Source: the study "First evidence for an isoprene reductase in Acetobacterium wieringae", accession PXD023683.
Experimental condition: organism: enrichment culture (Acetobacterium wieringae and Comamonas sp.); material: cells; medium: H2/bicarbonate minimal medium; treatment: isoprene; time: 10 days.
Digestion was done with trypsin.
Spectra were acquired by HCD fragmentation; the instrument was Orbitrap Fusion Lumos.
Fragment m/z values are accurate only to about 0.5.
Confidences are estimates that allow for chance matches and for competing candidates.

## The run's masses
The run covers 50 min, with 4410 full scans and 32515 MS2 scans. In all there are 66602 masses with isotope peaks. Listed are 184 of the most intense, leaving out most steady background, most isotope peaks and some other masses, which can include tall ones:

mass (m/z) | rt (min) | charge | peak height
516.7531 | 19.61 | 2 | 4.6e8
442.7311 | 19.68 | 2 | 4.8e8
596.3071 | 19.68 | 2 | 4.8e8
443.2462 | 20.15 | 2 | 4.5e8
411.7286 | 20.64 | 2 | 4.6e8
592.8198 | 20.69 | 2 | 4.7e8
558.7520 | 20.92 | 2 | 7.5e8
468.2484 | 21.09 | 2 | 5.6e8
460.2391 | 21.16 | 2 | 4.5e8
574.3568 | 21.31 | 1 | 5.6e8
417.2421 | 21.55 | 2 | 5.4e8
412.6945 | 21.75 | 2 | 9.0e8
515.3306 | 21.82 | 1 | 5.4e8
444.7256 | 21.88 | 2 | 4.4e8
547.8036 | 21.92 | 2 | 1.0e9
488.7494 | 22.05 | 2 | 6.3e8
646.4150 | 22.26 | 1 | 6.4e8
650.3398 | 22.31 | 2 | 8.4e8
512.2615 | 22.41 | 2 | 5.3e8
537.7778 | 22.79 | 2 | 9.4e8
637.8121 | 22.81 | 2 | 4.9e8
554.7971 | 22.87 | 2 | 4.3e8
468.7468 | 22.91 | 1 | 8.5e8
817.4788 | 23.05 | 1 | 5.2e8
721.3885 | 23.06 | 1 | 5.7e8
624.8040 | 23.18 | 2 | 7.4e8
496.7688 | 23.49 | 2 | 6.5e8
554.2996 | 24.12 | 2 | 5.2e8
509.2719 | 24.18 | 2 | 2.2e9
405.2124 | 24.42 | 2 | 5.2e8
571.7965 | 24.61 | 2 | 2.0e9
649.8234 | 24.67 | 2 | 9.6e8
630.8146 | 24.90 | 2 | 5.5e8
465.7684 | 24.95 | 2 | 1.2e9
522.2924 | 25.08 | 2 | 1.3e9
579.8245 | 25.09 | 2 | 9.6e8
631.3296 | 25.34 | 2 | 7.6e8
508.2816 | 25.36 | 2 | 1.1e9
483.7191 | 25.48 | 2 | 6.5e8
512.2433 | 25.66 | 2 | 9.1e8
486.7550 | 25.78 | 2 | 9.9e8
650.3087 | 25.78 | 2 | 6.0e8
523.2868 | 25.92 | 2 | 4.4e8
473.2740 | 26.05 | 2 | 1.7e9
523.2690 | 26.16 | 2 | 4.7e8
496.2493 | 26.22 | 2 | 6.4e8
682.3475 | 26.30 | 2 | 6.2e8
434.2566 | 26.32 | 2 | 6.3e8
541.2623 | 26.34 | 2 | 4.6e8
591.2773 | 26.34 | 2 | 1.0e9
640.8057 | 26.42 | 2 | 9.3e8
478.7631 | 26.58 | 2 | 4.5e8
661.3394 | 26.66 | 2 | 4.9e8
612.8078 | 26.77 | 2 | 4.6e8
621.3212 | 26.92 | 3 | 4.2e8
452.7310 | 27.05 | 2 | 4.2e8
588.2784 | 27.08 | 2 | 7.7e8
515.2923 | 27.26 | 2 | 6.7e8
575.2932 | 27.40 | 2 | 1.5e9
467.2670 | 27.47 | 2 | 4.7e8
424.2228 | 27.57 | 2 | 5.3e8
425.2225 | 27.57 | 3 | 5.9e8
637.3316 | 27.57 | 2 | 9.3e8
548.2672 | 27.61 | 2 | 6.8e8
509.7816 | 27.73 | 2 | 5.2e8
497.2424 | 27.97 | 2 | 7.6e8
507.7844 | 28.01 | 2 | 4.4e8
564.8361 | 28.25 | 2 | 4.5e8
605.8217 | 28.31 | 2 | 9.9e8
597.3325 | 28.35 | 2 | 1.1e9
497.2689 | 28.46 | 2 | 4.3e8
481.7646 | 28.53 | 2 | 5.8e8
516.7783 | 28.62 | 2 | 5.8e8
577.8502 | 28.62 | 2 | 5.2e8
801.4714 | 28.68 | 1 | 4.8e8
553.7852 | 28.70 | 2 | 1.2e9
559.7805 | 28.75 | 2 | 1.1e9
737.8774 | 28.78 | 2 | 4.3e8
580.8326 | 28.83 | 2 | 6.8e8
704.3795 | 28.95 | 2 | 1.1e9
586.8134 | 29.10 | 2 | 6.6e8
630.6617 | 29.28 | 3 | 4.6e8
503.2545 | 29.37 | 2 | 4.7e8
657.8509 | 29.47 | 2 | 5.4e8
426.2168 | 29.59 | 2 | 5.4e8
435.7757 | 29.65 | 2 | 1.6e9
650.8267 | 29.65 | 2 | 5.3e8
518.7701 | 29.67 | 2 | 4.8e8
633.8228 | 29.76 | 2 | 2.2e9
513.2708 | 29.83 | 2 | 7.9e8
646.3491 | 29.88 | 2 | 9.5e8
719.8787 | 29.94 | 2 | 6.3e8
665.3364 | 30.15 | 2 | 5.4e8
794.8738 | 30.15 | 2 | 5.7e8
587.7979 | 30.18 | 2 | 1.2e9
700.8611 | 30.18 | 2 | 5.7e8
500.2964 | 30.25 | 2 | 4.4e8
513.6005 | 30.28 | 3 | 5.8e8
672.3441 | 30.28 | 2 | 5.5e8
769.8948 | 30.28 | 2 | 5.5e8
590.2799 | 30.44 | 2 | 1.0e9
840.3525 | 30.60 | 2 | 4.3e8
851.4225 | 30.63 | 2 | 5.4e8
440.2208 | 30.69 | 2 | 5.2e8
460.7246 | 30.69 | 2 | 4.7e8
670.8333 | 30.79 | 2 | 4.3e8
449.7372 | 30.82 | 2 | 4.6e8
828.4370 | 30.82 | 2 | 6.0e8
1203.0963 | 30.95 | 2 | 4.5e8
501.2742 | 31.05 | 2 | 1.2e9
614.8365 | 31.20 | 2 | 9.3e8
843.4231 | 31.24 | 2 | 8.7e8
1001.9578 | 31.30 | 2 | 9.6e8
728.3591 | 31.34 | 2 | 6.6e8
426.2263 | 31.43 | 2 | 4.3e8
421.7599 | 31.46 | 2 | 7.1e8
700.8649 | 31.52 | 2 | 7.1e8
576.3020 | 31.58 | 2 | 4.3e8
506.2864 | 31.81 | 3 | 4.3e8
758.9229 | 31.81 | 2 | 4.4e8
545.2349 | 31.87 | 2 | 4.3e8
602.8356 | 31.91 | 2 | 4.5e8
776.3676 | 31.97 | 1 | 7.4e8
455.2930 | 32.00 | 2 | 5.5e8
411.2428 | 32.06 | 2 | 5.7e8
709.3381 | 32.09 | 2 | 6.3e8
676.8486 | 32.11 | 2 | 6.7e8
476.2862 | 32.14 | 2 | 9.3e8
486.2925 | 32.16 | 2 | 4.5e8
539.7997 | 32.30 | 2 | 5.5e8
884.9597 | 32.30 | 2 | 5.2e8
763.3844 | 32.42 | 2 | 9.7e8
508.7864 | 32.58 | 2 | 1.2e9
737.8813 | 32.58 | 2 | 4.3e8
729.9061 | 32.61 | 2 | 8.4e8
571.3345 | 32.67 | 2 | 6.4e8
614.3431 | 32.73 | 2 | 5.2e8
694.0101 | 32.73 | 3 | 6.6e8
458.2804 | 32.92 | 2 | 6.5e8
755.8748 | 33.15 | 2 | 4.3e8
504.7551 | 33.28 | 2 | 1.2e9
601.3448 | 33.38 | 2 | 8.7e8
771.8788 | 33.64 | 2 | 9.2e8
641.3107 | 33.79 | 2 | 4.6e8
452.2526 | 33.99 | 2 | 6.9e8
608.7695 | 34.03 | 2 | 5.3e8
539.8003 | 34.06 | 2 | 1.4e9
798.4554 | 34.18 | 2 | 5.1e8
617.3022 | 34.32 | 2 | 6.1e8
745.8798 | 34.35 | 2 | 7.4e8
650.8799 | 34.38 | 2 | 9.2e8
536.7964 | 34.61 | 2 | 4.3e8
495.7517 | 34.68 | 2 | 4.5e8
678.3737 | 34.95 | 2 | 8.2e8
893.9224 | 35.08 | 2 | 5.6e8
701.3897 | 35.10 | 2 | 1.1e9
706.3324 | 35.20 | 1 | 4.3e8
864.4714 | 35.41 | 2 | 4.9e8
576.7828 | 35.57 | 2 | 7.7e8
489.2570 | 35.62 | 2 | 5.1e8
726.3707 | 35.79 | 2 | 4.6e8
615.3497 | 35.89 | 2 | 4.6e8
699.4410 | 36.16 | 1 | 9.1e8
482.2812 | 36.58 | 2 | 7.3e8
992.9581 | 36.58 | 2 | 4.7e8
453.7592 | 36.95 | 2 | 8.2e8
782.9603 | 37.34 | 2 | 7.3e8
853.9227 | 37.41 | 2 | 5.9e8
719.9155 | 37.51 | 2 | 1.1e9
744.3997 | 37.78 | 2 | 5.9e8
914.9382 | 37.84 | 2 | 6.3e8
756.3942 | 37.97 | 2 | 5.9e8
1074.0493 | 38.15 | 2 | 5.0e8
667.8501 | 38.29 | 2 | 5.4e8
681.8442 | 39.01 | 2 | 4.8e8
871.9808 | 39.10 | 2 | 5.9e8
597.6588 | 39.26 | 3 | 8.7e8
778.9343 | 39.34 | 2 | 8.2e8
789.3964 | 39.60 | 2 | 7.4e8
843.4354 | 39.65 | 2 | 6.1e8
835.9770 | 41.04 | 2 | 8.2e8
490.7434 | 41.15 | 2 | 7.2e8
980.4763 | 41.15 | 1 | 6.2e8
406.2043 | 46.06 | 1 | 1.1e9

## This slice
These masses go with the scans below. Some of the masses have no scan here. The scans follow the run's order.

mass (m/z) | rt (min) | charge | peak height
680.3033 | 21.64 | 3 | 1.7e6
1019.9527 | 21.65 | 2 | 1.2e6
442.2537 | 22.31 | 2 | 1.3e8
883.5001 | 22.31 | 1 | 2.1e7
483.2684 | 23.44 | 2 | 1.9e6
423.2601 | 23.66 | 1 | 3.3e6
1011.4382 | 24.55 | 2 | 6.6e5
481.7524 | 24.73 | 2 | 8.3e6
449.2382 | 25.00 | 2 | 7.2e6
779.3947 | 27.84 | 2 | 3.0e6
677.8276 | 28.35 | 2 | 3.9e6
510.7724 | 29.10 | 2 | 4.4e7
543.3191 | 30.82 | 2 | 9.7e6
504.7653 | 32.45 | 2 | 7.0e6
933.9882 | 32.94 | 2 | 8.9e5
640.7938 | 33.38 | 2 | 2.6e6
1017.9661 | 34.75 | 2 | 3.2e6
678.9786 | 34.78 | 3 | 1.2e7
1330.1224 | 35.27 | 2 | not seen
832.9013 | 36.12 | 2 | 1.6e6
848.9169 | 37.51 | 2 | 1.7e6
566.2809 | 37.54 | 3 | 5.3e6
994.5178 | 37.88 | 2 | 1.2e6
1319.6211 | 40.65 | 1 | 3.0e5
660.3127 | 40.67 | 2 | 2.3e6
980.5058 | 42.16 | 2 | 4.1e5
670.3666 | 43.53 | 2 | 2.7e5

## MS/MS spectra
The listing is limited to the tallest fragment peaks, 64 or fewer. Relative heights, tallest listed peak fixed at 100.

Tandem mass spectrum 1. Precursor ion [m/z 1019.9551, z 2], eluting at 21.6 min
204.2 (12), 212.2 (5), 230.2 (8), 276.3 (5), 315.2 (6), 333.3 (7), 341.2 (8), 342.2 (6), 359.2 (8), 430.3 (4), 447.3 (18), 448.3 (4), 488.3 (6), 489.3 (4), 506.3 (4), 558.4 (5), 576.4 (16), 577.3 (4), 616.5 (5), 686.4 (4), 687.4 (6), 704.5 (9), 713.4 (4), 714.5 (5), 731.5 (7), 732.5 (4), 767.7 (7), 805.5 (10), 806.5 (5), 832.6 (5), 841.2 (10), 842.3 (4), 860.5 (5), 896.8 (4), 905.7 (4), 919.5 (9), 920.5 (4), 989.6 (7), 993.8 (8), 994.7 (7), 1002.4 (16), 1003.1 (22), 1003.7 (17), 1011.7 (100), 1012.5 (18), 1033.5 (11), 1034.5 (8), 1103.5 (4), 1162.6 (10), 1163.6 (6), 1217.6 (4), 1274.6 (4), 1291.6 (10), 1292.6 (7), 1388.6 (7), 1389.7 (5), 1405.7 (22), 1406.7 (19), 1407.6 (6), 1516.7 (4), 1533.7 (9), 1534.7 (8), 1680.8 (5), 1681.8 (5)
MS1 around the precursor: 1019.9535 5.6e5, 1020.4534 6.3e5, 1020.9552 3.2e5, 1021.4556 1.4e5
Annotated peaks:
ion	m/z
y2+ +GK	204.2
y3+ +E	333.3
y4+ +N	447.3
y5+ +E	576.4
y6+ +Q	704.5
y7+ +T	805.5
y8+ +N	919.5
y9+ +N	1033.5
y10+ +E	1162.6
y11+ +E	1291.6
y12+ +N	1405.7
y13+ +K	1533.7
y13++	767.7
y14+ +F	1680.8
y14++	841.2
y15++ +E	905.7
b2+ +QT	230.2
b3+ +E	359.2
b4+ +F	506.3
y3-H2O+	315.2
y4-NH3+	430.3
y5-H2O+	558.4
y6-H2O+	686.4
y6-NH3+	687.4
y11-NH3+	1274.6
y12-NH3+	1388.6
y13-NH3+	1516.7
b2-H2O+	212.2
b3-H2O+	341.2
b4-H2O+	488.3
b5-H2O+	616.5
b6-NH3+	731.5
b7-NH3+	860.5
b8-NH3+	989.6
b9-NH3+	1103.5
b10-NH3+	1217.6
y4+ isotope	448.3
y5+ isotope	577.3
b6-NH3+ isotope	732.5
y7+ isotope	806.5
y8+ isotope	920.5
y9+ isotope	1034.5
y10+ isotope	1163.6
y11+ isotope	1292.6
y12-NH3+ isotope	1389.7
y12+ isotope	1406.7
y13+ isotope	1534.7
y14+ isotope	1681.8
Possible identities:
1) QTEFKNEENNTQENEGK - high, 99%

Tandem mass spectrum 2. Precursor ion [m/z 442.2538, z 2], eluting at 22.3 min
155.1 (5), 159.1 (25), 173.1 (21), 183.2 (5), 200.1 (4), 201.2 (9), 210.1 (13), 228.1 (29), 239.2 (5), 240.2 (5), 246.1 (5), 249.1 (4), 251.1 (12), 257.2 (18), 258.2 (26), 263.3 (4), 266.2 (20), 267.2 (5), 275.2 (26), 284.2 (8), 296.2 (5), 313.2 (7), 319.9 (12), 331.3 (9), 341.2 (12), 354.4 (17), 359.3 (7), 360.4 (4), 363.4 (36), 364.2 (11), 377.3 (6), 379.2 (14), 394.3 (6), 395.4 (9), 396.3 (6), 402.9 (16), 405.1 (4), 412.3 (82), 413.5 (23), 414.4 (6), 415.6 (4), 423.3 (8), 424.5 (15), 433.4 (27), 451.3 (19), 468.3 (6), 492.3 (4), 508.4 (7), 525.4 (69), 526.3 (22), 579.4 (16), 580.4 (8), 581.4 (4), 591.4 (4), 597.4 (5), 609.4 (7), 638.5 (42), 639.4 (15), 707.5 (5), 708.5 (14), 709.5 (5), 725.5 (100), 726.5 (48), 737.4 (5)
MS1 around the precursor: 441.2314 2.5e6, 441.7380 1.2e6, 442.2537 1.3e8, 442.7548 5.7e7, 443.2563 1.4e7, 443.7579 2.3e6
Annotated peaks:
ion	m/z
y2+ +QK	275.2
y3+ +H	412.3
y4+ +I	525.4
y4++	263.3
y5+ +L	638.5
y5++	319.9
y6+ +S	725.5
y6++	363.4
b2+ +GT	159.1
b3+ +S	246.1
b4+ +L	359.3
b6+ +IH	609.4
b7+ +Q	737.4
y2-H2O+	257.2
y2-NH3+	258.2
y3-H2O+	394.3
y4-NH3+	508.4
y6-H2O+	707.5
y6-NH3+	708.5
b3-H2O+	228.1
b4-H2O+	341.2
b6-H2O+	591.4
a4+	331.3
parent-H2O++	433.4
y3+ isotope	413.5
y4+ isotope	526.3
y5+ isotope	639.4
y6+ isotope	726.5
Possible identities:
1) GTSLIHQK - high, 99%

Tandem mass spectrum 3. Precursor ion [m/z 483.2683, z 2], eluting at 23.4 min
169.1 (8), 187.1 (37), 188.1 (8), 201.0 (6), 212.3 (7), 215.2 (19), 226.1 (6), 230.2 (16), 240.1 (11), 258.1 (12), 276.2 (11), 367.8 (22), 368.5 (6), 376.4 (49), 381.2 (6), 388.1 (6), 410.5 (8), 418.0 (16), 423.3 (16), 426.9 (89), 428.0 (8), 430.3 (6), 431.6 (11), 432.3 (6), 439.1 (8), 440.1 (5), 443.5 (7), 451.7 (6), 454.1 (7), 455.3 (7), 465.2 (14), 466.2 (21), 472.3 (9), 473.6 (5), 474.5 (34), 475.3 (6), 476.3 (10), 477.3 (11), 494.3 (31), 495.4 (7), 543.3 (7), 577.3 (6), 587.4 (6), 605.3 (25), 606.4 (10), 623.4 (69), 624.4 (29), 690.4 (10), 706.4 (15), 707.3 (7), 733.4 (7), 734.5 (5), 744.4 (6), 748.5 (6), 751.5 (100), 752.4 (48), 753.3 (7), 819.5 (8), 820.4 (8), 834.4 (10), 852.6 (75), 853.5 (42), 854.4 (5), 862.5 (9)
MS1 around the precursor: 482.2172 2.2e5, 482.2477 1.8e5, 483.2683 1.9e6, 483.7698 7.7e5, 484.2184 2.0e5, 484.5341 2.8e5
Annotated peaks:
ion	m/z
y2+ +EK	276.2
y3+ +F	423.3
y4+ +A	494.3
y5+ +E	623.4
y6+ +K	751.5
y6++	376.4
y7+ +T	852.6
y7++	426.9
b2+ +LT	215.2
b4+ +KE	472.3
b5+ +A	543.3
b6+ +F	690.4
b7+ +E	819.5
b7++	410.5
y2-H2O+	258.1
y4-H2O+	476.3
y4-NH3+	477.3
y5-H2O+	605.3
y6-H2O+	733.4
y7-H2O+	834.4
y7-H2O++	418.0
a2+	187.1
parent-H2O++	474.5
y4+ isotope	495.4
y5-H2O+ isotope	606.4
y5+ isotope	624.4
y6+ isotope	752.4
y7+ isotope	853.5
Possible identities:
1) LTKEAFEK - high, 99%

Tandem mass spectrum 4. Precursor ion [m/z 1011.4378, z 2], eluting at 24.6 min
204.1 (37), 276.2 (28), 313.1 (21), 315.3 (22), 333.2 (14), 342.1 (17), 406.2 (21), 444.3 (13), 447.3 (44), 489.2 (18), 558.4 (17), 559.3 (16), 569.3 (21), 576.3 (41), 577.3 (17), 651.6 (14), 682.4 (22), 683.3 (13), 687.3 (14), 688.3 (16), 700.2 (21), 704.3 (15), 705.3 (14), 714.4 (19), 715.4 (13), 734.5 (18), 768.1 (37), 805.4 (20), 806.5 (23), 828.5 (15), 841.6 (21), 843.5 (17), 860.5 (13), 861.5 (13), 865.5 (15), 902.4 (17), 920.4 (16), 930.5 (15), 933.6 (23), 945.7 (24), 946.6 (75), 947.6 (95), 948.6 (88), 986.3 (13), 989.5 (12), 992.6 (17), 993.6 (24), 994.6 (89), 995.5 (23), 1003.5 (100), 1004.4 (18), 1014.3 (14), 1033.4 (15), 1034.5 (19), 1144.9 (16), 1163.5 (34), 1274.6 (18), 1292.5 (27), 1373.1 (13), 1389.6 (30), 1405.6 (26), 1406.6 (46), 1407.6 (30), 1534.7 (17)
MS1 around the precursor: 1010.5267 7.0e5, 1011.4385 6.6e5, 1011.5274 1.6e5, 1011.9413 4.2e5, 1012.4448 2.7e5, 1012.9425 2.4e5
Relative to scan 1, the neutral mass is about 17.03 Da lighter. Recurring here: scan 1's y2+, y3+, y4+, y5+, y6+, y7+, y9+ and y12+. Moved by the same mass: that scan's b3+ to 342.1, b4+ to 489.2.
Annotated peaks:
ion	m/z
y2+ +GK	204.1
y3+ +E	333.2
y4+ +N	447.3
y5+ +E	576.3
y6+ +Q	704.3
y7+ +T	805.4
y9+ +NN	1033.4
y12+ +NEE	1405.6
b3+ +[Gln->pyro-Glu]-QTE	342.1
b4+ +F	489.2
b7+ +KNE	860.5
b8+ +E	989.5
y5-H2O+	558.4
y6-NH3+	687.3
y8-NH3+	902.4
y11-NH3+	1274.6
b6-NH3+	714.4
b7-NH3+	843.5
y5+ isotope	577.3
Possible identities:
1) [Gln->pyro-Glu]-QTEFKNEENNTQENEGK - high, 99%

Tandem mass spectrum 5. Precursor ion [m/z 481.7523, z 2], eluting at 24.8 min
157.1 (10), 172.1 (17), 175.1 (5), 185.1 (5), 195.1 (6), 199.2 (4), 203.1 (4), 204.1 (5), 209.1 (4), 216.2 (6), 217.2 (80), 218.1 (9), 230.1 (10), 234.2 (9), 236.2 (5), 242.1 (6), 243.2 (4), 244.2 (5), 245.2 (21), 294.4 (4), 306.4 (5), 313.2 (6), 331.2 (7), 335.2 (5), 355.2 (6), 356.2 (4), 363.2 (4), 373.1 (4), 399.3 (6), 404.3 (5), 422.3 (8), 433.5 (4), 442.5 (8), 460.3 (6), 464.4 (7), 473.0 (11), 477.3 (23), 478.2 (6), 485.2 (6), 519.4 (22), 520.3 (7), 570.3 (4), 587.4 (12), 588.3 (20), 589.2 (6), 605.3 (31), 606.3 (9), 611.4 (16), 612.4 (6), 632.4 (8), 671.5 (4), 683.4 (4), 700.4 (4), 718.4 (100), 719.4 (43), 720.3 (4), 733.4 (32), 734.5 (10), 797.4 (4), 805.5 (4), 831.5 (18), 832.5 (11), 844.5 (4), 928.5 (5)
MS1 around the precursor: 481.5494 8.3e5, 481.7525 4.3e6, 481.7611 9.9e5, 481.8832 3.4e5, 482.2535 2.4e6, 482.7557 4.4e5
Annotated peaks:
ion	m/z
y2+ +SK	234.2
y3+ +E	363.2
y4+ +N	477.3
y5+ +Q	605.3
y6+ +I	718.4
y7+ +I	831.5
b2+ +MI	245.2
y2-H2O+	216.2
y4-NH3+	460.3
y4-H2O++	230.1
y5-H2O+	587.4
y5-NH3+	588.3
y6-H2O+	700.4
a2+	217.2
parent-H2O++	473.0
y4+ isotope	478.2
y5-NH3+ isotope	589.2
y5+ isotope	606.3
y6+ isotope	719.4
y7+ isotope	832.5
Possible identities:
1) MIIQNESK - high, 99%

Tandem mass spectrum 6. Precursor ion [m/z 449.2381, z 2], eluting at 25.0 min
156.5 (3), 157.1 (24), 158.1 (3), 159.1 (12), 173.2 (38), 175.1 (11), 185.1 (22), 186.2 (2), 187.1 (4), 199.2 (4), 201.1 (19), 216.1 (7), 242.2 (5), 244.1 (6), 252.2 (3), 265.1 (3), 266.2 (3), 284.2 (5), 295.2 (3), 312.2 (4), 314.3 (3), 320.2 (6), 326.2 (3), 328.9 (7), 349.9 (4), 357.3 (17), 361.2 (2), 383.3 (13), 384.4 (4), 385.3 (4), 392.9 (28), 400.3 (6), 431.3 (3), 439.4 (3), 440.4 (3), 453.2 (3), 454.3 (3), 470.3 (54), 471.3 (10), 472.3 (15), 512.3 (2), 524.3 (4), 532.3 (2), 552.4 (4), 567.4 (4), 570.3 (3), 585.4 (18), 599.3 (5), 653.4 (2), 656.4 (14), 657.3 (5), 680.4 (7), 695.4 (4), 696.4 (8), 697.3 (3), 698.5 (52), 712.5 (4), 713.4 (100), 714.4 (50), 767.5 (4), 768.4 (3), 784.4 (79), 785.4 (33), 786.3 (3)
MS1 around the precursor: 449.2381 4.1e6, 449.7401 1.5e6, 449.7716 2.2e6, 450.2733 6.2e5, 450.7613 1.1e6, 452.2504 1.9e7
Annotated peaks:
ion	m/z
y1+ +R	175.1
y2+ +H	312.2
y3+ +A	383.3
y4+ +S	470.3
y5+ +W	656.4
y6+ +G	713.4
y6++	357.3
y7+ +A	784.4
y7++	392.9
b2+ +IA	185.1
b3+ +G	242.2
y2-NH3+	295.2
y4-NH3+	453.2
y6-NH3+	696.4
a4+	400.3
y1-H2O+ or a2+	157.1
W immonium	159.1
y3+ isotope	384.4
y4+ isotope	471.3
y5+ isotope	657.3
y6-NH3+ isotope	697.3
y6+ isotope	714.4
y7+ isotope	785.4
Possible identities:
1) IAGWSAHR - high, 99%

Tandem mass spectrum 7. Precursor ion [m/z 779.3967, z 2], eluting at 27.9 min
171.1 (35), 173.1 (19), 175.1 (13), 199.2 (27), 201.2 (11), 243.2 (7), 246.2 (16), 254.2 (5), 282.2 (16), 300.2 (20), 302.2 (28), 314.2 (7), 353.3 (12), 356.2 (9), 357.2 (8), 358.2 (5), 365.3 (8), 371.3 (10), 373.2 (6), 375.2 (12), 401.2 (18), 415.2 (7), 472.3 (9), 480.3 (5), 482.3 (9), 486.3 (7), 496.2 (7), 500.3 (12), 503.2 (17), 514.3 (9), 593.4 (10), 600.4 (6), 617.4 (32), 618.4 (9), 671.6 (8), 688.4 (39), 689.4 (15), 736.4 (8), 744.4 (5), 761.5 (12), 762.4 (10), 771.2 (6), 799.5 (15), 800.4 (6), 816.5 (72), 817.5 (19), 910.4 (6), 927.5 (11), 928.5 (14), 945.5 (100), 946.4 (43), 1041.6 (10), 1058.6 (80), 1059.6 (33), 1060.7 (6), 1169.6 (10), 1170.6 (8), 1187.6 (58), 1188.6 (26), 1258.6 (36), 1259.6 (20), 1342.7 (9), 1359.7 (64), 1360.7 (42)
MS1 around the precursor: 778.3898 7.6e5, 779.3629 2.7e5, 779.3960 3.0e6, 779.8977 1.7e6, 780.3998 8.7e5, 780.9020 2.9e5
Annotated peaks:
ion	m/z
y1+ +R	175.1
y2+ +A	246.2
y3+ +E	375.2
y4+ +Q	503.2
y5+ +N	617.4
y6+ +A	688.4
y7+ +Q	816.5
y8+ +E	945.5
y9+ +L	1058.6
y10+ +E	1187.6
y11+ +A	1258.6
y12+ +T	1359.7
b2+ +VV	199.2
b3+ +T	300.2
b4+ +A	371.3
b5+ +E	500.3
y4-NH3+	486.3
y5-NH3+	600.4
y7-NH3+	799.5
y8-H2O+	927.5
y8-NH3+	928.5
y9-NH3+	1041.6
y10-H2O+	1169.6
y12-NH3+	1342.7
y12-H2O++	671.6
b3-H2O+	282.2
b4-H2O+	353.3
b5-H2O+	482.3
a2+	171.1
a5+	472.3
y5+ isotope	618.4
y6+ isotope	689.4
y7-NH3+ isotope	800.4
y7+ isotope	817.5
y8+ isotope	946.4
y9+ isotope	1059.6
y10+ isotope	1188.6
y11+ isotope	1259.6
y12+ isotope	1360.7
Possible identities:
1) VVTAELEQANQEAR - high, 99%

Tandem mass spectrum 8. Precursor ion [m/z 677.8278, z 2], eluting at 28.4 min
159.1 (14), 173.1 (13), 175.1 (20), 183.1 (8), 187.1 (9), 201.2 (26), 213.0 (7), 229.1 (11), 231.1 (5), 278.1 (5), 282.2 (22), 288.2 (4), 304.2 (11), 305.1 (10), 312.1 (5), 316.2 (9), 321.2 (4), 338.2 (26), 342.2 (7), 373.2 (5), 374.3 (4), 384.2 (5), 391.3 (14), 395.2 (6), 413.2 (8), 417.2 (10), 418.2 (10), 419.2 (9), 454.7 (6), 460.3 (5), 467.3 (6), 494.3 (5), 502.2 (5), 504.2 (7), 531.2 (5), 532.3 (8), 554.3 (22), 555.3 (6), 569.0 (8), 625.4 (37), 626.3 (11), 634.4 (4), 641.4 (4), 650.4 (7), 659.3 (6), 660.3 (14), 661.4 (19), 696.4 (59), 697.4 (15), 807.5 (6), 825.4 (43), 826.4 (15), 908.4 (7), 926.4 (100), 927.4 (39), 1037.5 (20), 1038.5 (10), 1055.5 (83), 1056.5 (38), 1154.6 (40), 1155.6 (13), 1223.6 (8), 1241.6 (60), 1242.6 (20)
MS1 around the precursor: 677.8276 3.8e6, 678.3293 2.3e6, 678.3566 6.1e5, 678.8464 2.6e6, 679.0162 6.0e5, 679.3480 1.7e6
Annotated peaks:
ion	m/z
y1+ +R	175.1
y2+ +Y	338.2
y3+ +E	467.3
y4+ +S	554.3
y5+ +A	625.4
y6+ +A	696.4
y7+ +E	825.4
y7++	413.2
y8+ +T	926.4
y9+ +E	1055.5
y10+ +V	1154.6
y11+ +S	1241.6
b2+ +IS	201.2
b6+	659.3
y2-NH3+	321.2
y7-H2O+	807.5
y8-H2O+	908.4
y8-H2O++	454.7
y9-H2O+	1037.5
y11-H2O+	1223.6
b2-H2O+	183.1
b3-H2O+	282.2
b6-H2O+	641.4
a2+	173.1
y4+ isotope	555.3
y5+ isotope	626.3
y6+ isotope	697.4
y7+ isotope	826.4
y8+ isotope	927.4
y9+ isotope	1056.5
y10+ isotope	1155.6
y11+ isotope	1242.6
Possible identities:
1) ISVETEAASEYR - high, 99%

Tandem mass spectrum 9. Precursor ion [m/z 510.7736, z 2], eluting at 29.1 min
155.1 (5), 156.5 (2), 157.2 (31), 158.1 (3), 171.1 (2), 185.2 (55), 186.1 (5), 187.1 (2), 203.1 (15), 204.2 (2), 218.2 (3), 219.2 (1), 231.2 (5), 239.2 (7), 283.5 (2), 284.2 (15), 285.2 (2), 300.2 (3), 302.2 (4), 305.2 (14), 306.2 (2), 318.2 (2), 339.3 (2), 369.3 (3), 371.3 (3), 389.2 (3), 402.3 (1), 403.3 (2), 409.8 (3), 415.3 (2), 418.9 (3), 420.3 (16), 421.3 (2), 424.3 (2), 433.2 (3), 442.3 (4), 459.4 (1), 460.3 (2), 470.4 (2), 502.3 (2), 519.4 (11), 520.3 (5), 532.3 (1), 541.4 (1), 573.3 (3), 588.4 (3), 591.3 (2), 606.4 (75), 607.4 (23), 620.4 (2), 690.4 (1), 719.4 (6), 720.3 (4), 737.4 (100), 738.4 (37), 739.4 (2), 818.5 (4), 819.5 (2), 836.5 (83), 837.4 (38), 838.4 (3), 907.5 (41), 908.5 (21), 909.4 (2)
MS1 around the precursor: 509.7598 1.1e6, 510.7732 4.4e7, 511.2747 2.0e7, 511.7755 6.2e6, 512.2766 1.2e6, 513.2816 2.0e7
Annotated peaks:
ion	m/z
y2+ +AK	218.2
y3+ +S	305.2
y4+ +D	420.3
y5+ +V	519.4
y6+ +S	606.4
y7+ +M	737.4
y7++	369.3
y8+ +V	836.5
y8++	418.9
y9+ +A	907.5
b2+ +LA	185.2
b3+ +V	284.2
y6-H2O+	588.4
y7-H2O+	719.4
y8-H2O+	818.5
a2+	157.2
y4+ isotope	421.3
y5+ isotope	520.3
y6+ isotope	607.4
y7+ isotope	738.4
y8+ isotope	837.4
y9+ isotope	908.5
Possible identities:
1) LAVMSVDSAK - high, 99%

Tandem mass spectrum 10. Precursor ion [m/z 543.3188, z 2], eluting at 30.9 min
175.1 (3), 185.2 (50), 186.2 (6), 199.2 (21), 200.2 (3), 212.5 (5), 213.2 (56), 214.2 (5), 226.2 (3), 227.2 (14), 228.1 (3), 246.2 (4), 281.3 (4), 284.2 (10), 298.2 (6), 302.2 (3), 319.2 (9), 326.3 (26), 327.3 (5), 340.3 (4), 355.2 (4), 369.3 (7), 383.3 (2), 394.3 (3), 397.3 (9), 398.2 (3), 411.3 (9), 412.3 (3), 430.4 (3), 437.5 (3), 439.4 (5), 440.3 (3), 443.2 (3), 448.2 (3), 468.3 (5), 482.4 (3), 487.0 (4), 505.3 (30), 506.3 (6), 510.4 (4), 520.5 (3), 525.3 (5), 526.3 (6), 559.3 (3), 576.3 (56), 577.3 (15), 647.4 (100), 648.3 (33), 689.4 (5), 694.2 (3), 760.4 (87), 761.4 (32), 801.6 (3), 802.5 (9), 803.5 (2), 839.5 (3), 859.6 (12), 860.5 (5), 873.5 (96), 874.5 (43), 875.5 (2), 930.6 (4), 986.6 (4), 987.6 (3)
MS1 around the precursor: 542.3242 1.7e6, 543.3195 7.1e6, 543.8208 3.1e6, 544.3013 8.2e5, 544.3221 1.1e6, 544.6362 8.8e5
Annotated peaks:
ion	m/z
y1+ +R	175.1
y3+ +GS	319.2
y4+ +E	448.2
y5+ +G	505.3
y6+ +A	576.3
y7+ +A	647.4
y8+ +L	760.4
y9+ +I	873.5
y10+ +I	986.6
b2+ +VI	213.2
b3+ +I	326.3
b4+ +L	439.4
b5+ +A	510.4
y3-NH3+	302.2
y6-NH3+	559.3
a2+	185.2
a3+	298.2
a4+	411.3
a5+	482.4
y5+ isotope	506.3
y6+ isotope	577.3
y7+ isotope	648.3
y8+ isotope	761.4
y9+ isotope	874.5
y10+ isotope	987.6
Possible identities:
1) VIILAAGEGSR - high, 99%

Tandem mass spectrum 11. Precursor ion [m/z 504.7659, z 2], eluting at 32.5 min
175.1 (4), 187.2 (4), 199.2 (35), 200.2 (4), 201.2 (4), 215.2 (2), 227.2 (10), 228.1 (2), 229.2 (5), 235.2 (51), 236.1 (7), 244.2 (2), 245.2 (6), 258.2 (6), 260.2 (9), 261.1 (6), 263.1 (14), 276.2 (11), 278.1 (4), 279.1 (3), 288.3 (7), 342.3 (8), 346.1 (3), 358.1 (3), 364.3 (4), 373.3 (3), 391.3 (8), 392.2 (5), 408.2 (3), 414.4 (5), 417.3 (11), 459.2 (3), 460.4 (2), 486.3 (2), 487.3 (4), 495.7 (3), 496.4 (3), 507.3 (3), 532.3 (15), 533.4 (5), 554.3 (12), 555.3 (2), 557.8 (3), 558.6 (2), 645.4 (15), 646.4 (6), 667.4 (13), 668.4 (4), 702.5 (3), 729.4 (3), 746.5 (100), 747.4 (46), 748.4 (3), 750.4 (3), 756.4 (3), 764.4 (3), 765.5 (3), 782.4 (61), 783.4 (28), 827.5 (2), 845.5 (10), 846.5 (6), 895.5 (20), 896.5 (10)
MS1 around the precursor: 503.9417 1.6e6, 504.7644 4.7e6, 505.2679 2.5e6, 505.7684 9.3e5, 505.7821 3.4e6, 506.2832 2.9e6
Annotated peaks:
ion	m/z
y2+ +EK	276.2
y3+ +D	391.3
y4+ +Y	554.3
y5+ +L	667.4
y6+ +D	782.4
y7+ +L	895.5
b2+ +LL	227.2
b3+ +D	342.3
y2-H2O+	258.2
y3-H2O+	373.3
y6-H2O+	764.4
y6-NH3+	765.5
a2+	199.2
y4+ isotope	555.3
y5+ isotope	668.4
y6+ isotope	783.4
y7+ isotope	896.5
Possible identities:
1) LLDLYDEK - high, 99%

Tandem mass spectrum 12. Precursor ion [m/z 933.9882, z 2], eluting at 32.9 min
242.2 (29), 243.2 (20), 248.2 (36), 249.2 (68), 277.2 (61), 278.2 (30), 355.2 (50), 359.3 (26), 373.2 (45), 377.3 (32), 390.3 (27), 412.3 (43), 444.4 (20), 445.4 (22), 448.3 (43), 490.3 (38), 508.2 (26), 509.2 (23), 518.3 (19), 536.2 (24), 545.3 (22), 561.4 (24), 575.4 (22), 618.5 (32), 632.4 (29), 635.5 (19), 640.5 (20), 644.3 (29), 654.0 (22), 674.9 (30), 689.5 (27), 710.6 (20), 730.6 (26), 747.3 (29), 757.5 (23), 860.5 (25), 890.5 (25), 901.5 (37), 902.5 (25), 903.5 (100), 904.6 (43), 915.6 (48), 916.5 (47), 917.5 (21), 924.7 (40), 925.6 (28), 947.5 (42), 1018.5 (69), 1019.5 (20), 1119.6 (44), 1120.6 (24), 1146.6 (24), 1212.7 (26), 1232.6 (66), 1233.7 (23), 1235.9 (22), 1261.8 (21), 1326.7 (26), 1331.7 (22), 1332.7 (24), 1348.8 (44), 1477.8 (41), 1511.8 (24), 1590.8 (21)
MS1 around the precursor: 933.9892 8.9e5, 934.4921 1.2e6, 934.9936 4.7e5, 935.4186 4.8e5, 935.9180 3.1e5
Annotated peaks:
ion	m/z
y2+ +TK	248.2
y3+ +E	377.3
y4+ +A	448.3
y5+ +L	561.4
y6+ +A	632.4
y7+ +D	747.3
y8+ +L	860.5
y9+ +S	947.5
y10+ +A	1018.5
y11+ +K	1146.6
y12+ +D	1261.8
y13+ +S	1348.8
y13++	674.9
y14+ +E	1477.8
y15+ +I	1590.8
b2+ +YI	277.2
b3+ +I	390.3
b11++	618.5
b12++ +A	654.0
b13++ +L	710.6
y3-H2O+	359.3
y13-NH3+	1331.7
b8-NH3+	903.5
a2+	249.2
parent-H2O++	924.7
b8-NH3+ isotope	904.6
y10+ isotope	1019.5
Possible identities:
1) YIIESDKASLDALAETK - high, 99%

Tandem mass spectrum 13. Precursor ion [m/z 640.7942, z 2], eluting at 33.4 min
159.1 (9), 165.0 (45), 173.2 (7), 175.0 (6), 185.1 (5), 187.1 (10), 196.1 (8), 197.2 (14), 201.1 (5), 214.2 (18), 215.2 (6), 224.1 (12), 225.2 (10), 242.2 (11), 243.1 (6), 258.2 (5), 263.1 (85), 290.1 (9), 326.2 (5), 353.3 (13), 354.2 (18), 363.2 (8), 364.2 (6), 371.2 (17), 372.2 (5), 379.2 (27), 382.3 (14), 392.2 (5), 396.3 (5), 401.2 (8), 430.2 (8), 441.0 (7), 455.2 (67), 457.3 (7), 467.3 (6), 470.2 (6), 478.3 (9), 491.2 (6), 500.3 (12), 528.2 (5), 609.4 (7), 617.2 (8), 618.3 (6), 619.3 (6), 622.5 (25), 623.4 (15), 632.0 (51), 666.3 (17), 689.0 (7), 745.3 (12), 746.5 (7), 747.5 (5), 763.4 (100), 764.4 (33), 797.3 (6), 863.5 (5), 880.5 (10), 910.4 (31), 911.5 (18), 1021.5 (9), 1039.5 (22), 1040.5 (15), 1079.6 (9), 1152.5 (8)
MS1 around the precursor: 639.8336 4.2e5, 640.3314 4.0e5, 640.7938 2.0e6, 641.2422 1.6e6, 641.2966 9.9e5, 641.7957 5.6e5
Annotated peaks:
ion	m/z
y3+ +SEK	363.2
y4+ +D	478.3
y5+ +M	609.4
y6+ +G	666.3
y7+ +P	763.4
y7++	382.3
y8+ +F	910.4
y9+ +E	1039.5
y10+ +L	1152.5
b2+ +QL	242.2
b3+ +E	371.2
y2-H2O+	258.2
y7-H2O+	745.3
y9-H2O+	1021.5
b2-H2O+	224.1
b3-H2O+	353.3
b3-NH3+	354.2
b4-H2O+	500.3
a2+	214.2
parent-H2O++	632.0
b3+ isotope	372.2
y7-H2O+ isotope	746.5
y7+ isotope	764.4
y8+ isotope	911.5
y9+ isotope	1040.5
Possible identities:
1) QLEFPGMDSEK - high, 99%

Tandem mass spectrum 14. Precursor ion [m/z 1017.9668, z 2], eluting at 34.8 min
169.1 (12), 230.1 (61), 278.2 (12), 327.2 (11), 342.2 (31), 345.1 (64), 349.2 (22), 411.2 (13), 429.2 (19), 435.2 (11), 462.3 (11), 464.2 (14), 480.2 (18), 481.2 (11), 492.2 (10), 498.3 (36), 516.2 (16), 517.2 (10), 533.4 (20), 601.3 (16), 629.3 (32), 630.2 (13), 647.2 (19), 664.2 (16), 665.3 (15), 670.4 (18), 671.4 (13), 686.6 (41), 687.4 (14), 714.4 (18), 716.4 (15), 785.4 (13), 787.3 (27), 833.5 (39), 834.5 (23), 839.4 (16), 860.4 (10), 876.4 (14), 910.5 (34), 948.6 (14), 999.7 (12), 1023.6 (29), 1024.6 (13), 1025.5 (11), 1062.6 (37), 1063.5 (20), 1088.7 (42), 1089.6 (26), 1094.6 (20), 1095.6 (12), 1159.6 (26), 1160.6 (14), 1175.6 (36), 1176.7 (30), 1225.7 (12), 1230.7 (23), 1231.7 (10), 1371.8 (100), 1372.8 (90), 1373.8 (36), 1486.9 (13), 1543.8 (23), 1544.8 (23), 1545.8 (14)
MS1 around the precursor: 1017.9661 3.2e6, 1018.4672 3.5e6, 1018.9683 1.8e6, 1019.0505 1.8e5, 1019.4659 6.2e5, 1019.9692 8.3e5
Annotated peaks:
ion	m/z
y2+ +MK	278.2
y3+ +A	349.2
y4+ +I	462.3
y5+ +A	533.4
y6+ +H	670.4
y7+ +Y	833.5
y8+ +D	948.6
y9+ +N	1062.6
y10+ +I	1175.6
y12+ +PV	1371.8
y12++	686.6
y13+ +D	1486.9
y14+ +G	1543.8
b2+ +ND	230.1
b3+ +D	345.1
b4+ +F	492.2
b6+ +GD	664.2
b8+ +PV	860.4
b14++	787.3
y5-NH3+	516.2
b3-H2O+	327.2
b6-NH3+	647.2
a4+	464.2
y7+ isotope	834.5
y9+ isotope	1063.5
y10+ isotope	1176.7
y12+ isotope	1372.8
y14+ isotope	1544.8
Possible identities:
1) NDDFGDPVINDYHAIAMK - high, 99%

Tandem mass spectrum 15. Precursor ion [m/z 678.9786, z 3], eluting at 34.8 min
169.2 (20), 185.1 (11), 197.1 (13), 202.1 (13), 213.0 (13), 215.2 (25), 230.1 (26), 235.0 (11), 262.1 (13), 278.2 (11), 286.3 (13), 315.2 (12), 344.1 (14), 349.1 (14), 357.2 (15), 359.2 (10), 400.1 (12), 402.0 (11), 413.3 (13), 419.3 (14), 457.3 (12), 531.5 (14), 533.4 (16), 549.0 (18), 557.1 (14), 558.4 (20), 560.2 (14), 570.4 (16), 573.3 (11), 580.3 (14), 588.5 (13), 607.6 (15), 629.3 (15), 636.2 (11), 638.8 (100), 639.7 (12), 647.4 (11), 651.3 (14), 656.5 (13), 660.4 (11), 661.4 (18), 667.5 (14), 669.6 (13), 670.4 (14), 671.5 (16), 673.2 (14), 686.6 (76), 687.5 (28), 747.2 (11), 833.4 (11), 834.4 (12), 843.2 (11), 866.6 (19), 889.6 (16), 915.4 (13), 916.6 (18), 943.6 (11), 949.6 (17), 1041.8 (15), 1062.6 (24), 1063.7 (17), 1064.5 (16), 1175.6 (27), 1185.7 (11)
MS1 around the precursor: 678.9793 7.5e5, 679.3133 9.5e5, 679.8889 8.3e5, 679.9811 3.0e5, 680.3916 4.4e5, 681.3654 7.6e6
The same neutral mass as scan 14, at another charge and at about the same time. The peaks in common include scan 14's y2+, y3+, y5+, y6+, y7+, y9+, y10+ and y12++.
Annotated peaks:
ion	m/z
y2+ +MK	278.2
y3+ +A	349.1
y5+ +AI	533.4
y6+ +H	670.4
y7+ +Y	833.4
y9+ +ND	1062.6
y10+ +I	1175.6
y10++	588.5
y12++ +PV	686.6
b2+ +ND	230.1
b2-NH3+	213.0
a2+	202.1
parent-H2O+++	673.2
y9+ isotope	1063.7
Possible identities:
1) NDDFGDPVINDYHAIAMK - high, 99%

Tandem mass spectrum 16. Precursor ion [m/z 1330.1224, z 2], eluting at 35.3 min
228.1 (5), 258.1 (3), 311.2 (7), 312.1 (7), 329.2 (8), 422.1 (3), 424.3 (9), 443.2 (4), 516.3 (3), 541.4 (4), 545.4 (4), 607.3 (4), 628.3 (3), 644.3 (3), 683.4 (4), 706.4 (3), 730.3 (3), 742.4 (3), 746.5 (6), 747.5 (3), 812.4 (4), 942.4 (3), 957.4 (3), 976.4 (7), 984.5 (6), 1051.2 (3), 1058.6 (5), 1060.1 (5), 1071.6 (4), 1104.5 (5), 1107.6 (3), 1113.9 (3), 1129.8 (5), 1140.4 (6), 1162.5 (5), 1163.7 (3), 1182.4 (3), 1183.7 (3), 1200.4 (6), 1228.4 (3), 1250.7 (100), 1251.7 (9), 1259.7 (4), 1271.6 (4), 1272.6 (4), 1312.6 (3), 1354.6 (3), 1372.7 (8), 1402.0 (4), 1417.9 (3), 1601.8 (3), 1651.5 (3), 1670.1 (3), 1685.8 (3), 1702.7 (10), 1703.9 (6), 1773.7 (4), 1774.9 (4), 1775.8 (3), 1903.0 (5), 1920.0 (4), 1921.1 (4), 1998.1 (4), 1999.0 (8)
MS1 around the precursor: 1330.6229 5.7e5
Annotated peaks:
ion	m/z
y5+	683.4
y6+ +E	812.4
y8+ +GD	984.5
y9+ +S	1071.6
y10+ +E	1200.4
y11+ +A	1271.6
y12+ +T	1372.7
y14+ +TQ	1601.8
y15+ +T	1702.7
y16+ +A	1773.7
y17+ +E	1903.0
y19++ +SE	1060.1
b2+ +NI	228.1
b3+ +T	329.2
b5+ +IV	541.4
b6+ +S	628.3
b9+ +EEA	957.4
b10+ +T	1058.6
y10-H2O+	1182.4
y12-H2O+	1354.6
y15-NH3+	1685.8
b3-H2O+	311.2
b3-NH3+	312.1
b4-H2O+	424.3
a12+	1259.7
y11+ isotope	1272.6
y15+ isotope	1703.9
y16+ isotope	1774.9
Possible identities:
1) NITIVSEEATTQTAESGDENFFQK - high, 99%

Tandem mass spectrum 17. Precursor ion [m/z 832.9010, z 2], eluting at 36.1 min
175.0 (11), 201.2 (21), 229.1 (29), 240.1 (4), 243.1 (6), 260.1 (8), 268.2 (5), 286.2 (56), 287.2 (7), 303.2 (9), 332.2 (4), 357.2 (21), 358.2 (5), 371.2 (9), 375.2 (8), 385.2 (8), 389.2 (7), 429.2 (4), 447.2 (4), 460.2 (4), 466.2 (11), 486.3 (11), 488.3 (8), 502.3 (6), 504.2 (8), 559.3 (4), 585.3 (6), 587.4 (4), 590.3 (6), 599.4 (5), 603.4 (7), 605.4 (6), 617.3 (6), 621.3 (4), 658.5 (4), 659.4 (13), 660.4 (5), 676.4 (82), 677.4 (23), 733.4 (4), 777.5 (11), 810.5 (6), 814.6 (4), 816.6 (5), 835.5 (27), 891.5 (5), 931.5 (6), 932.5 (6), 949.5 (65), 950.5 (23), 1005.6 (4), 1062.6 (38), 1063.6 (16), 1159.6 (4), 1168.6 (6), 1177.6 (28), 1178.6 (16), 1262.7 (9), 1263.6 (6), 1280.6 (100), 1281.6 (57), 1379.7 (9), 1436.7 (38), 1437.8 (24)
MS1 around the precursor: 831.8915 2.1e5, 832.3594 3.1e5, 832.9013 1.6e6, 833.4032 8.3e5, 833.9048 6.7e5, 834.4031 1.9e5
Annotated peaks:
ion	m/z
y1+ +R	175.0
y2+ +Q	303.2
y3+ +Y	466.2
y5+ +PL	676.4
y6+ +T	777.5
y8+ +DG	949.5
y9+ +L	1062.6
y10+ +D	1177.6
y11+ +C	1280.6
y12+ +V	1379.7
y13+ +G	1436.7
b2+ +VE	229.1
b3+ +G	286.2
b4+ +V	385.2
b5+ +C	488.3
b6+ +D	603.4
y5-H2O+	658.5
y5-NH3+	659.4
y7-H2O+	816.6
y8-H2O+	931.5
y10-H2O+	1159.6
b3-H2O+	268.2
b6-H2O+	585.3
a2+	201.2
a4+	357.2
a5+	460.2
y5-NH3+ isotope	660.4
y5+ isotope	677.4
y8+ isotope	950.5
y9+ isotope	1063.6
y10+ isotope	1178.6
y11+ isotope	1281.6
y13+ isotope	1437.8
Possible identities:
1) VEGVCDLDGTPLYQR - high, 99%

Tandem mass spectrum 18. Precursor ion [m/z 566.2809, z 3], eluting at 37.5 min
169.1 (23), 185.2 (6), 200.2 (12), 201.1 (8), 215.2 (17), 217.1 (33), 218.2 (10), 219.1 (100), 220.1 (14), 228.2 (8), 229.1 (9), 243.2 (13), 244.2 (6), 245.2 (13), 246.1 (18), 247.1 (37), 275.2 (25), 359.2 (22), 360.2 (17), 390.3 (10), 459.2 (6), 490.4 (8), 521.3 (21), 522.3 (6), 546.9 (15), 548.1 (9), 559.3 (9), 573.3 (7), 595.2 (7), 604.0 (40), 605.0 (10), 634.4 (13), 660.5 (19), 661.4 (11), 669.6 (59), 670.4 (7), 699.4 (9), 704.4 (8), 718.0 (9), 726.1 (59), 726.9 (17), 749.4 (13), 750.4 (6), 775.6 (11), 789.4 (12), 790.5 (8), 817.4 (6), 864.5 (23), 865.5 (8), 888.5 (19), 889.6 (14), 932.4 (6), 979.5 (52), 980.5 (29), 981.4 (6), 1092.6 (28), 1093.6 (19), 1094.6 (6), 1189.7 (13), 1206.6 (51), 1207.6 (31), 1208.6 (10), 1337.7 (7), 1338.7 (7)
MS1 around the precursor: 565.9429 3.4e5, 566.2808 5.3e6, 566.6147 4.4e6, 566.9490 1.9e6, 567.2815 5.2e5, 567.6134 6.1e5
Annotated peaks:
ion	m/z
y2+ +KK	275.2
y3+ +D	390.3
y4+ +M	521.3
y5+ +I	634.4
y6+ +D	749.4
y7+ +D	864.5
y8+ +D	979.5
y8++	490.4
y9+ +L	1092.6
y9++	546.9
y10+ +N	1206.6
y10++	604.0
y11+ +M	1337.7
y11++	669.6
y12++ +L	726.1
y13++ +V	775.6
b2+ +FV	247.1
b4++ +LM	246.1
y11-H2O++	660.5
b2-H2O+	229.1
a2+	219.1
y4+ isotope	522.3
y6+ isotope	750.4
y7+ isotope	865.5
y8+ isotope	980.5
y9+ isotope	1093.6
y10+ isotope	1207.6
y11+ isotope	1338.7
Possible identities:
1) FVLMNLDDDIMDKK - high, 99%

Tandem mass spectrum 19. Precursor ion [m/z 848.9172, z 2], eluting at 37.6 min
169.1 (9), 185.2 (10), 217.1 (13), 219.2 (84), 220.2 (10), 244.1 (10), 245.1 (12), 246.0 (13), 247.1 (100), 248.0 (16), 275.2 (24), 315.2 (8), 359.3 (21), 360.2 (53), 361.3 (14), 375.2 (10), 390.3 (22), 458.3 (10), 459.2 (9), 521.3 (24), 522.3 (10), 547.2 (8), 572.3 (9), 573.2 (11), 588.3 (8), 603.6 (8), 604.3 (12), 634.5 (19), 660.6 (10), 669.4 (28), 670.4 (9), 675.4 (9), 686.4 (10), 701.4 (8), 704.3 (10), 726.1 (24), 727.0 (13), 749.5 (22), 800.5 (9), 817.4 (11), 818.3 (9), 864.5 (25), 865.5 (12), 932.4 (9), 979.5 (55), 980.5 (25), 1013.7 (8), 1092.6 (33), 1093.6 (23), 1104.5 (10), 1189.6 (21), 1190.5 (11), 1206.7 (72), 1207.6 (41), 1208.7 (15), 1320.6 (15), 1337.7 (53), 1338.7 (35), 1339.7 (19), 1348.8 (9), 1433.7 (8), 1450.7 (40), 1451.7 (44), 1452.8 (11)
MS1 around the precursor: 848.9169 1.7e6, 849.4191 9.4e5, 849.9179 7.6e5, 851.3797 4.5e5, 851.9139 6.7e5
The same neutral mass as scan 18, in a different charge state and at about the same time. Recurring here: scan 18's y6+, y7+, y8+, y9+, y10+, y11+, y11++ and y12++.
Annotated peaks:
ion	m/z
y2+ +KK	275.2
y3+ +D	390.3
y4+ +M	521.3
y5+ +I	634.5
y6+ +D	749.5
y7+ +D	864.5
y8+ +D	979.5
y9+ +L	1092.6
y10+ +N	1206.7
y11+ +M	1337.7
y11++	669.4
y12+ +L	1450.7
y12++	726.1
b2+ +FV	247.1
b3+ +L	360.2
y10-NH3+	1189.6
y11-NH3+	1320.6
y12-NH3+	1433.7
b5-NH3+	588.3
b6-NH3+	701.4
a2+	219.2
b3+ isotope	361.3
y4+ isotope	522.3
y7+ isotope	865.5
y8+ isotope	980.5
y9+ isotope	1093.6
y10-NH3+ isotope	1190.5
y10+ isotope	1207.6
y11+ isotope	1338.7
y12+ isotope	1451.7
Possible identities:
1) FVLMNLDDDIMDKK - high, 99%

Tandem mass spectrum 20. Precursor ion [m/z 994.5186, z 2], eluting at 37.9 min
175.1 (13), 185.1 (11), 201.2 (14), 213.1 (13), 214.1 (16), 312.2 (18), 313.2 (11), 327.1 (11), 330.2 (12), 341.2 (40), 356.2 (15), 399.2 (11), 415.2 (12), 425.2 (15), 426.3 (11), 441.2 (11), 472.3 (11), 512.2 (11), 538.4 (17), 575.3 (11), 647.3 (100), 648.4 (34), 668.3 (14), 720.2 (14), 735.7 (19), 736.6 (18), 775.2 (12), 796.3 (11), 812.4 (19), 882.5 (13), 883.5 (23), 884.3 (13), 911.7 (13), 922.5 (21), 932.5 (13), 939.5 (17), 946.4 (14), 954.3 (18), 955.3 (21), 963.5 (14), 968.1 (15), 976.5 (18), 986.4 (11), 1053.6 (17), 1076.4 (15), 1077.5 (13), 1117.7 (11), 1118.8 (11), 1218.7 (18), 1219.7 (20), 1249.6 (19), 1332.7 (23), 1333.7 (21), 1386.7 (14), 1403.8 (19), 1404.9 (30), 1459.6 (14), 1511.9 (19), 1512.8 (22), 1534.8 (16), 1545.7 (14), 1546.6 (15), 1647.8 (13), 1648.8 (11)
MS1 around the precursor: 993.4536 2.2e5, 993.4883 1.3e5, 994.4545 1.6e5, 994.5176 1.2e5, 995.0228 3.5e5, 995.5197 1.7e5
Annotated peaks:
ion	m/z
y1+ +R	175.1
y5+	647.3
y8+ +IAD	946.4
y10+ +GN	1117.7
y11+ +T	1218.7
y12+ +N	1332.7
y13+ +A	1403.8
y14+ +M	1534.8
y15+ +L	1647.8
b2+ +LV	213.1
b3+ +Q	341.2
y13-NH3+	1386.7
a2+	185.1
y5+ isotope	648.4
y12+ isotope	1333.7
Possible identities:
1) LVQLMANTGNIADPEVFR - high, 99%

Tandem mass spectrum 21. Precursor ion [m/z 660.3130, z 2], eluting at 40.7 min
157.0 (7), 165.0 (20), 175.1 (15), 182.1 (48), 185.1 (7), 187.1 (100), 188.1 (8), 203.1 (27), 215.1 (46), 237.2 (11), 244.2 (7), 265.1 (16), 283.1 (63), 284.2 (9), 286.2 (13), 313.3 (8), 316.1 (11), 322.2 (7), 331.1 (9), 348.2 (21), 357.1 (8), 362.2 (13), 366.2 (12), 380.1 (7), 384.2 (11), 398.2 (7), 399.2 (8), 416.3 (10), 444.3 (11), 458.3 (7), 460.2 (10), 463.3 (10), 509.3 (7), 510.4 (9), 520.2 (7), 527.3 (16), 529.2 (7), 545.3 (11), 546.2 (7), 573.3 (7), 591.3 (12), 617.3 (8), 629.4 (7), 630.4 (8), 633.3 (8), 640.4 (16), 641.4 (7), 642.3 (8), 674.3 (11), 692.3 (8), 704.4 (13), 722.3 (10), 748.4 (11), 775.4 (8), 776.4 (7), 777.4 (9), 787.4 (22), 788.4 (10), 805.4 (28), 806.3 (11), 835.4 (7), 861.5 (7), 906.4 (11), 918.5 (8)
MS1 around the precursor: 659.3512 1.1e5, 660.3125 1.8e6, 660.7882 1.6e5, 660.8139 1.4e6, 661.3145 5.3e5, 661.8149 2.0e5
Annotated peaks:
ion	m/z
y1+ +Y	182.1
y2+ +T	283.1
y3+ +T	384.2
y6+ +LFM	775.4
b2+ +TL	215.1
b3+ +A	286.2
b5+ +GD	458.3
b6+ +S	545.3
b8+ +LF	805.4
y2-H2O+	265.1
y3-H2O+	366.2
b6-H2O+	527.3
b7-H2O+	640.4
b8-H2O+	787.4
b9-H2O+	918.5
a2+	187.1
a7+	630.4
a8+	777.4
b8-H2O+ isotope	788.4
b8+ isotope	806.3
Possible identities:
1) TLAGDSLFMTTY - high, 99%

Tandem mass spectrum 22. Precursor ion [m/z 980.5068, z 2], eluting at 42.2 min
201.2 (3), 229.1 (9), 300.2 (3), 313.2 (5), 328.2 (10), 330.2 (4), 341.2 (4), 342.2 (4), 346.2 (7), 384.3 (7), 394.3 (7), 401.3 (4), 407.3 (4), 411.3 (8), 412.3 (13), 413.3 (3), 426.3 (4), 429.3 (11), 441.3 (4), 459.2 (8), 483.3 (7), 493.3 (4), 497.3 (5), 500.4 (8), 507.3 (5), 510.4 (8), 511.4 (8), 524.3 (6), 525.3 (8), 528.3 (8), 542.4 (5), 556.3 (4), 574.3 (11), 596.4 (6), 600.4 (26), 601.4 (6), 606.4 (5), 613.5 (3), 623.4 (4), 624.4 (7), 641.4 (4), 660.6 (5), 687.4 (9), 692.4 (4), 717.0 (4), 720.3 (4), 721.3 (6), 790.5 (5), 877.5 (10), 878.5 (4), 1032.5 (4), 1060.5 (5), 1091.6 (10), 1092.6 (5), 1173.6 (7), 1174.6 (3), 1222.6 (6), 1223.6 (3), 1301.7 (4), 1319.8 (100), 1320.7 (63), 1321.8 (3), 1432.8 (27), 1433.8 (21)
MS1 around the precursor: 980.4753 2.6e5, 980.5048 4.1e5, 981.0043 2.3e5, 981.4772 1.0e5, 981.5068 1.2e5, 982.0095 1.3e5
Annotated peaks:
ion	m/z
y5+	600.4
y6+ +S	687.4
y7+ +C	790.5
y8+ +S	877.5
y10+ +IT	1091.6
y11+ +M	1222.6
y12+ +P	1319.8
y13+ +L	1432.8
y13++	717.0
b2+ +VT	201.2
b5+ +NGG	429.3
b6+ +V	528.3
b7+ +L	641.4
y12-H2O+	1301.7
b5-H2O+	411.3
b5-NH3+	412.3
b6-H2O+	510.4
b6-NH3+	511.4
b7-H2O+	623.4
b7-NH3+	624.4
a5+	401.3
a6+	500.4
a7+	613.5
b5-NH3+ isotope	413.3
y5+ isotope	601.4
y8+ isotope	878.5
y10+ isotope	1092.6
y11+ isotope	1223.6
y12+ isotope	1320.7
y13+ isotope	1433.8
Possible identities:
1) VTNGGVLPMITSCSPGWIK - high, 99%

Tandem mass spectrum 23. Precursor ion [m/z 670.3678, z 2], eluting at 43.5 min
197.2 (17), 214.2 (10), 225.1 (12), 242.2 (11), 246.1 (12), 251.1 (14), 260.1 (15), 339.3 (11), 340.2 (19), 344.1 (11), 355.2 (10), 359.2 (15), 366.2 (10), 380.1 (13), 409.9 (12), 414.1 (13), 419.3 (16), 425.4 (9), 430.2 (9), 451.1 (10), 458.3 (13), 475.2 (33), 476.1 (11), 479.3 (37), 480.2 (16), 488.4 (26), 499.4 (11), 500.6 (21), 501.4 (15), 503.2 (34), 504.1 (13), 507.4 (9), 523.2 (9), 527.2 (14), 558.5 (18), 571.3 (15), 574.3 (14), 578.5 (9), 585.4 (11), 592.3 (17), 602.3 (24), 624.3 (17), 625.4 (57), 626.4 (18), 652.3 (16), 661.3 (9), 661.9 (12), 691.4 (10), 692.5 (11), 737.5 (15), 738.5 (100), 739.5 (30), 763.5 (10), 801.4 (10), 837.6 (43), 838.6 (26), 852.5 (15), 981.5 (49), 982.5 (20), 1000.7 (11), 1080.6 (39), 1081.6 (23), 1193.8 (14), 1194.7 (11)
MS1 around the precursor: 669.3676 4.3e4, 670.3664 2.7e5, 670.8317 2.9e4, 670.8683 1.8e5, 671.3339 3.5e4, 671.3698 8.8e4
Annotated peaks:
ion	m/z
y2+ +LK	260.1
y3+ +V	359.2
y4+ +E	488.4
y5+ +H	625.4
y6+ +L	738.5
y7+ +V	837.6
y7++	419.3
y8+ +Y	1000.7
y9++ +D	558.5
b2+ +[Gln->pyro-Glu]-QL	225.1
b3+ +D	340.2
b4+ +Y	503.2
b5+ +V	602.3
b7+ +LH	852.5
b8+ +E	981.5
b9+ +V	1080.6
b10+ +L	1193.8
y2-H2O+	242.2
b5-NH3+	585.4
a2+	197.2
a4+	475.2
a5+	574.3
parent-H2O++	661.3
b4+ isotope	504.1
y5+ isotope	626.4
y6+ isotope	739.5
y7+ isotope	838.6
b8+ isotope	982.5
b9+ isotope	1081.6
b10+ isotope	1194.7
Possible identities:
1) [Gln->pyro-Glu]-QLDYVLHEVLK - high, 99%

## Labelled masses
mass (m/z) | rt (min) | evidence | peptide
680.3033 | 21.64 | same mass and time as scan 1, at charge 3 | QTEFKNEENNTQENEGK
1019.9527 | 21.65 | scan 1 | QTEFKNEENNTQENEGK
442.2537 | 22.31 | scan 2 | GTSLIHQK
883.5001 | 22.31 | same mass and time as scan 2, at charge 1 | GTSLIHQK
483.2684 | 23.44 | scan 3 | LTKEAFEK
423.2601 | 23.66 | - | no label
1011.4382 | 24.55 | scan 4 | [Gln->pyro-Glu]-QTEFKNEENNTQENEGK
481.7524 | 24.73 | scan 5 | MIIQNESK
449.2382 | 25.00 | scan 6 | IAGWSAHR
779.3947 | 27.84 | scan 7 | VVTAELEQANQEAR
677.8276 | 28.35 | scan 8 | ISVETEAASEYR
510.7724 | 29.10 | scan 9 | LAVMSVDSAK
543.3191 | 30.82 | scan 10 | VIILAAGEGSR
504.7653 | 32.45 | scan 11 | LLDLYDEK
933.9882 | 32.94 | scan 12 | YIIESDKASLDALAETK
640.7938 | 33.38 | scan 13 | QLEFPGMDSEK
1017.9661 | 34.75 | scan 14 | NDDFGDPVINDYHAIAMK
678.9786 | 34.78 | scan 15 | NDDFGDPVINDYHAIAMK
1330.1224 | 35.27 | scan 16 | NITIVSEEATTQTAESGDENFFQK
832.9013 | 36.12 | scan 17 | VEGVCDLDGTPLYQR
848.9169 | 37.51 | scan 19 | FVLMNLDDDIMDKK
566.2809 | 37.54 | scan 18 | FVLMNLDDDIMDKK
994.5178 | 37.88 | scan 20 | LVQLMANTGNIADPEVFR
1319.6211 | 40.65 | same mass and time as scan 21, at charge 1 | TLAGDSLFMTTY
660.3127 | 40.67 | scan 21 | TLAGDSLFMTTY
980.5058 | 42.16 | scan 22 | VTNGGVLPMITSCSPGWIK
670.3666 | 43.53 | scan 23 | [Gln->pyro-Glu]-QLDYVLHEVLK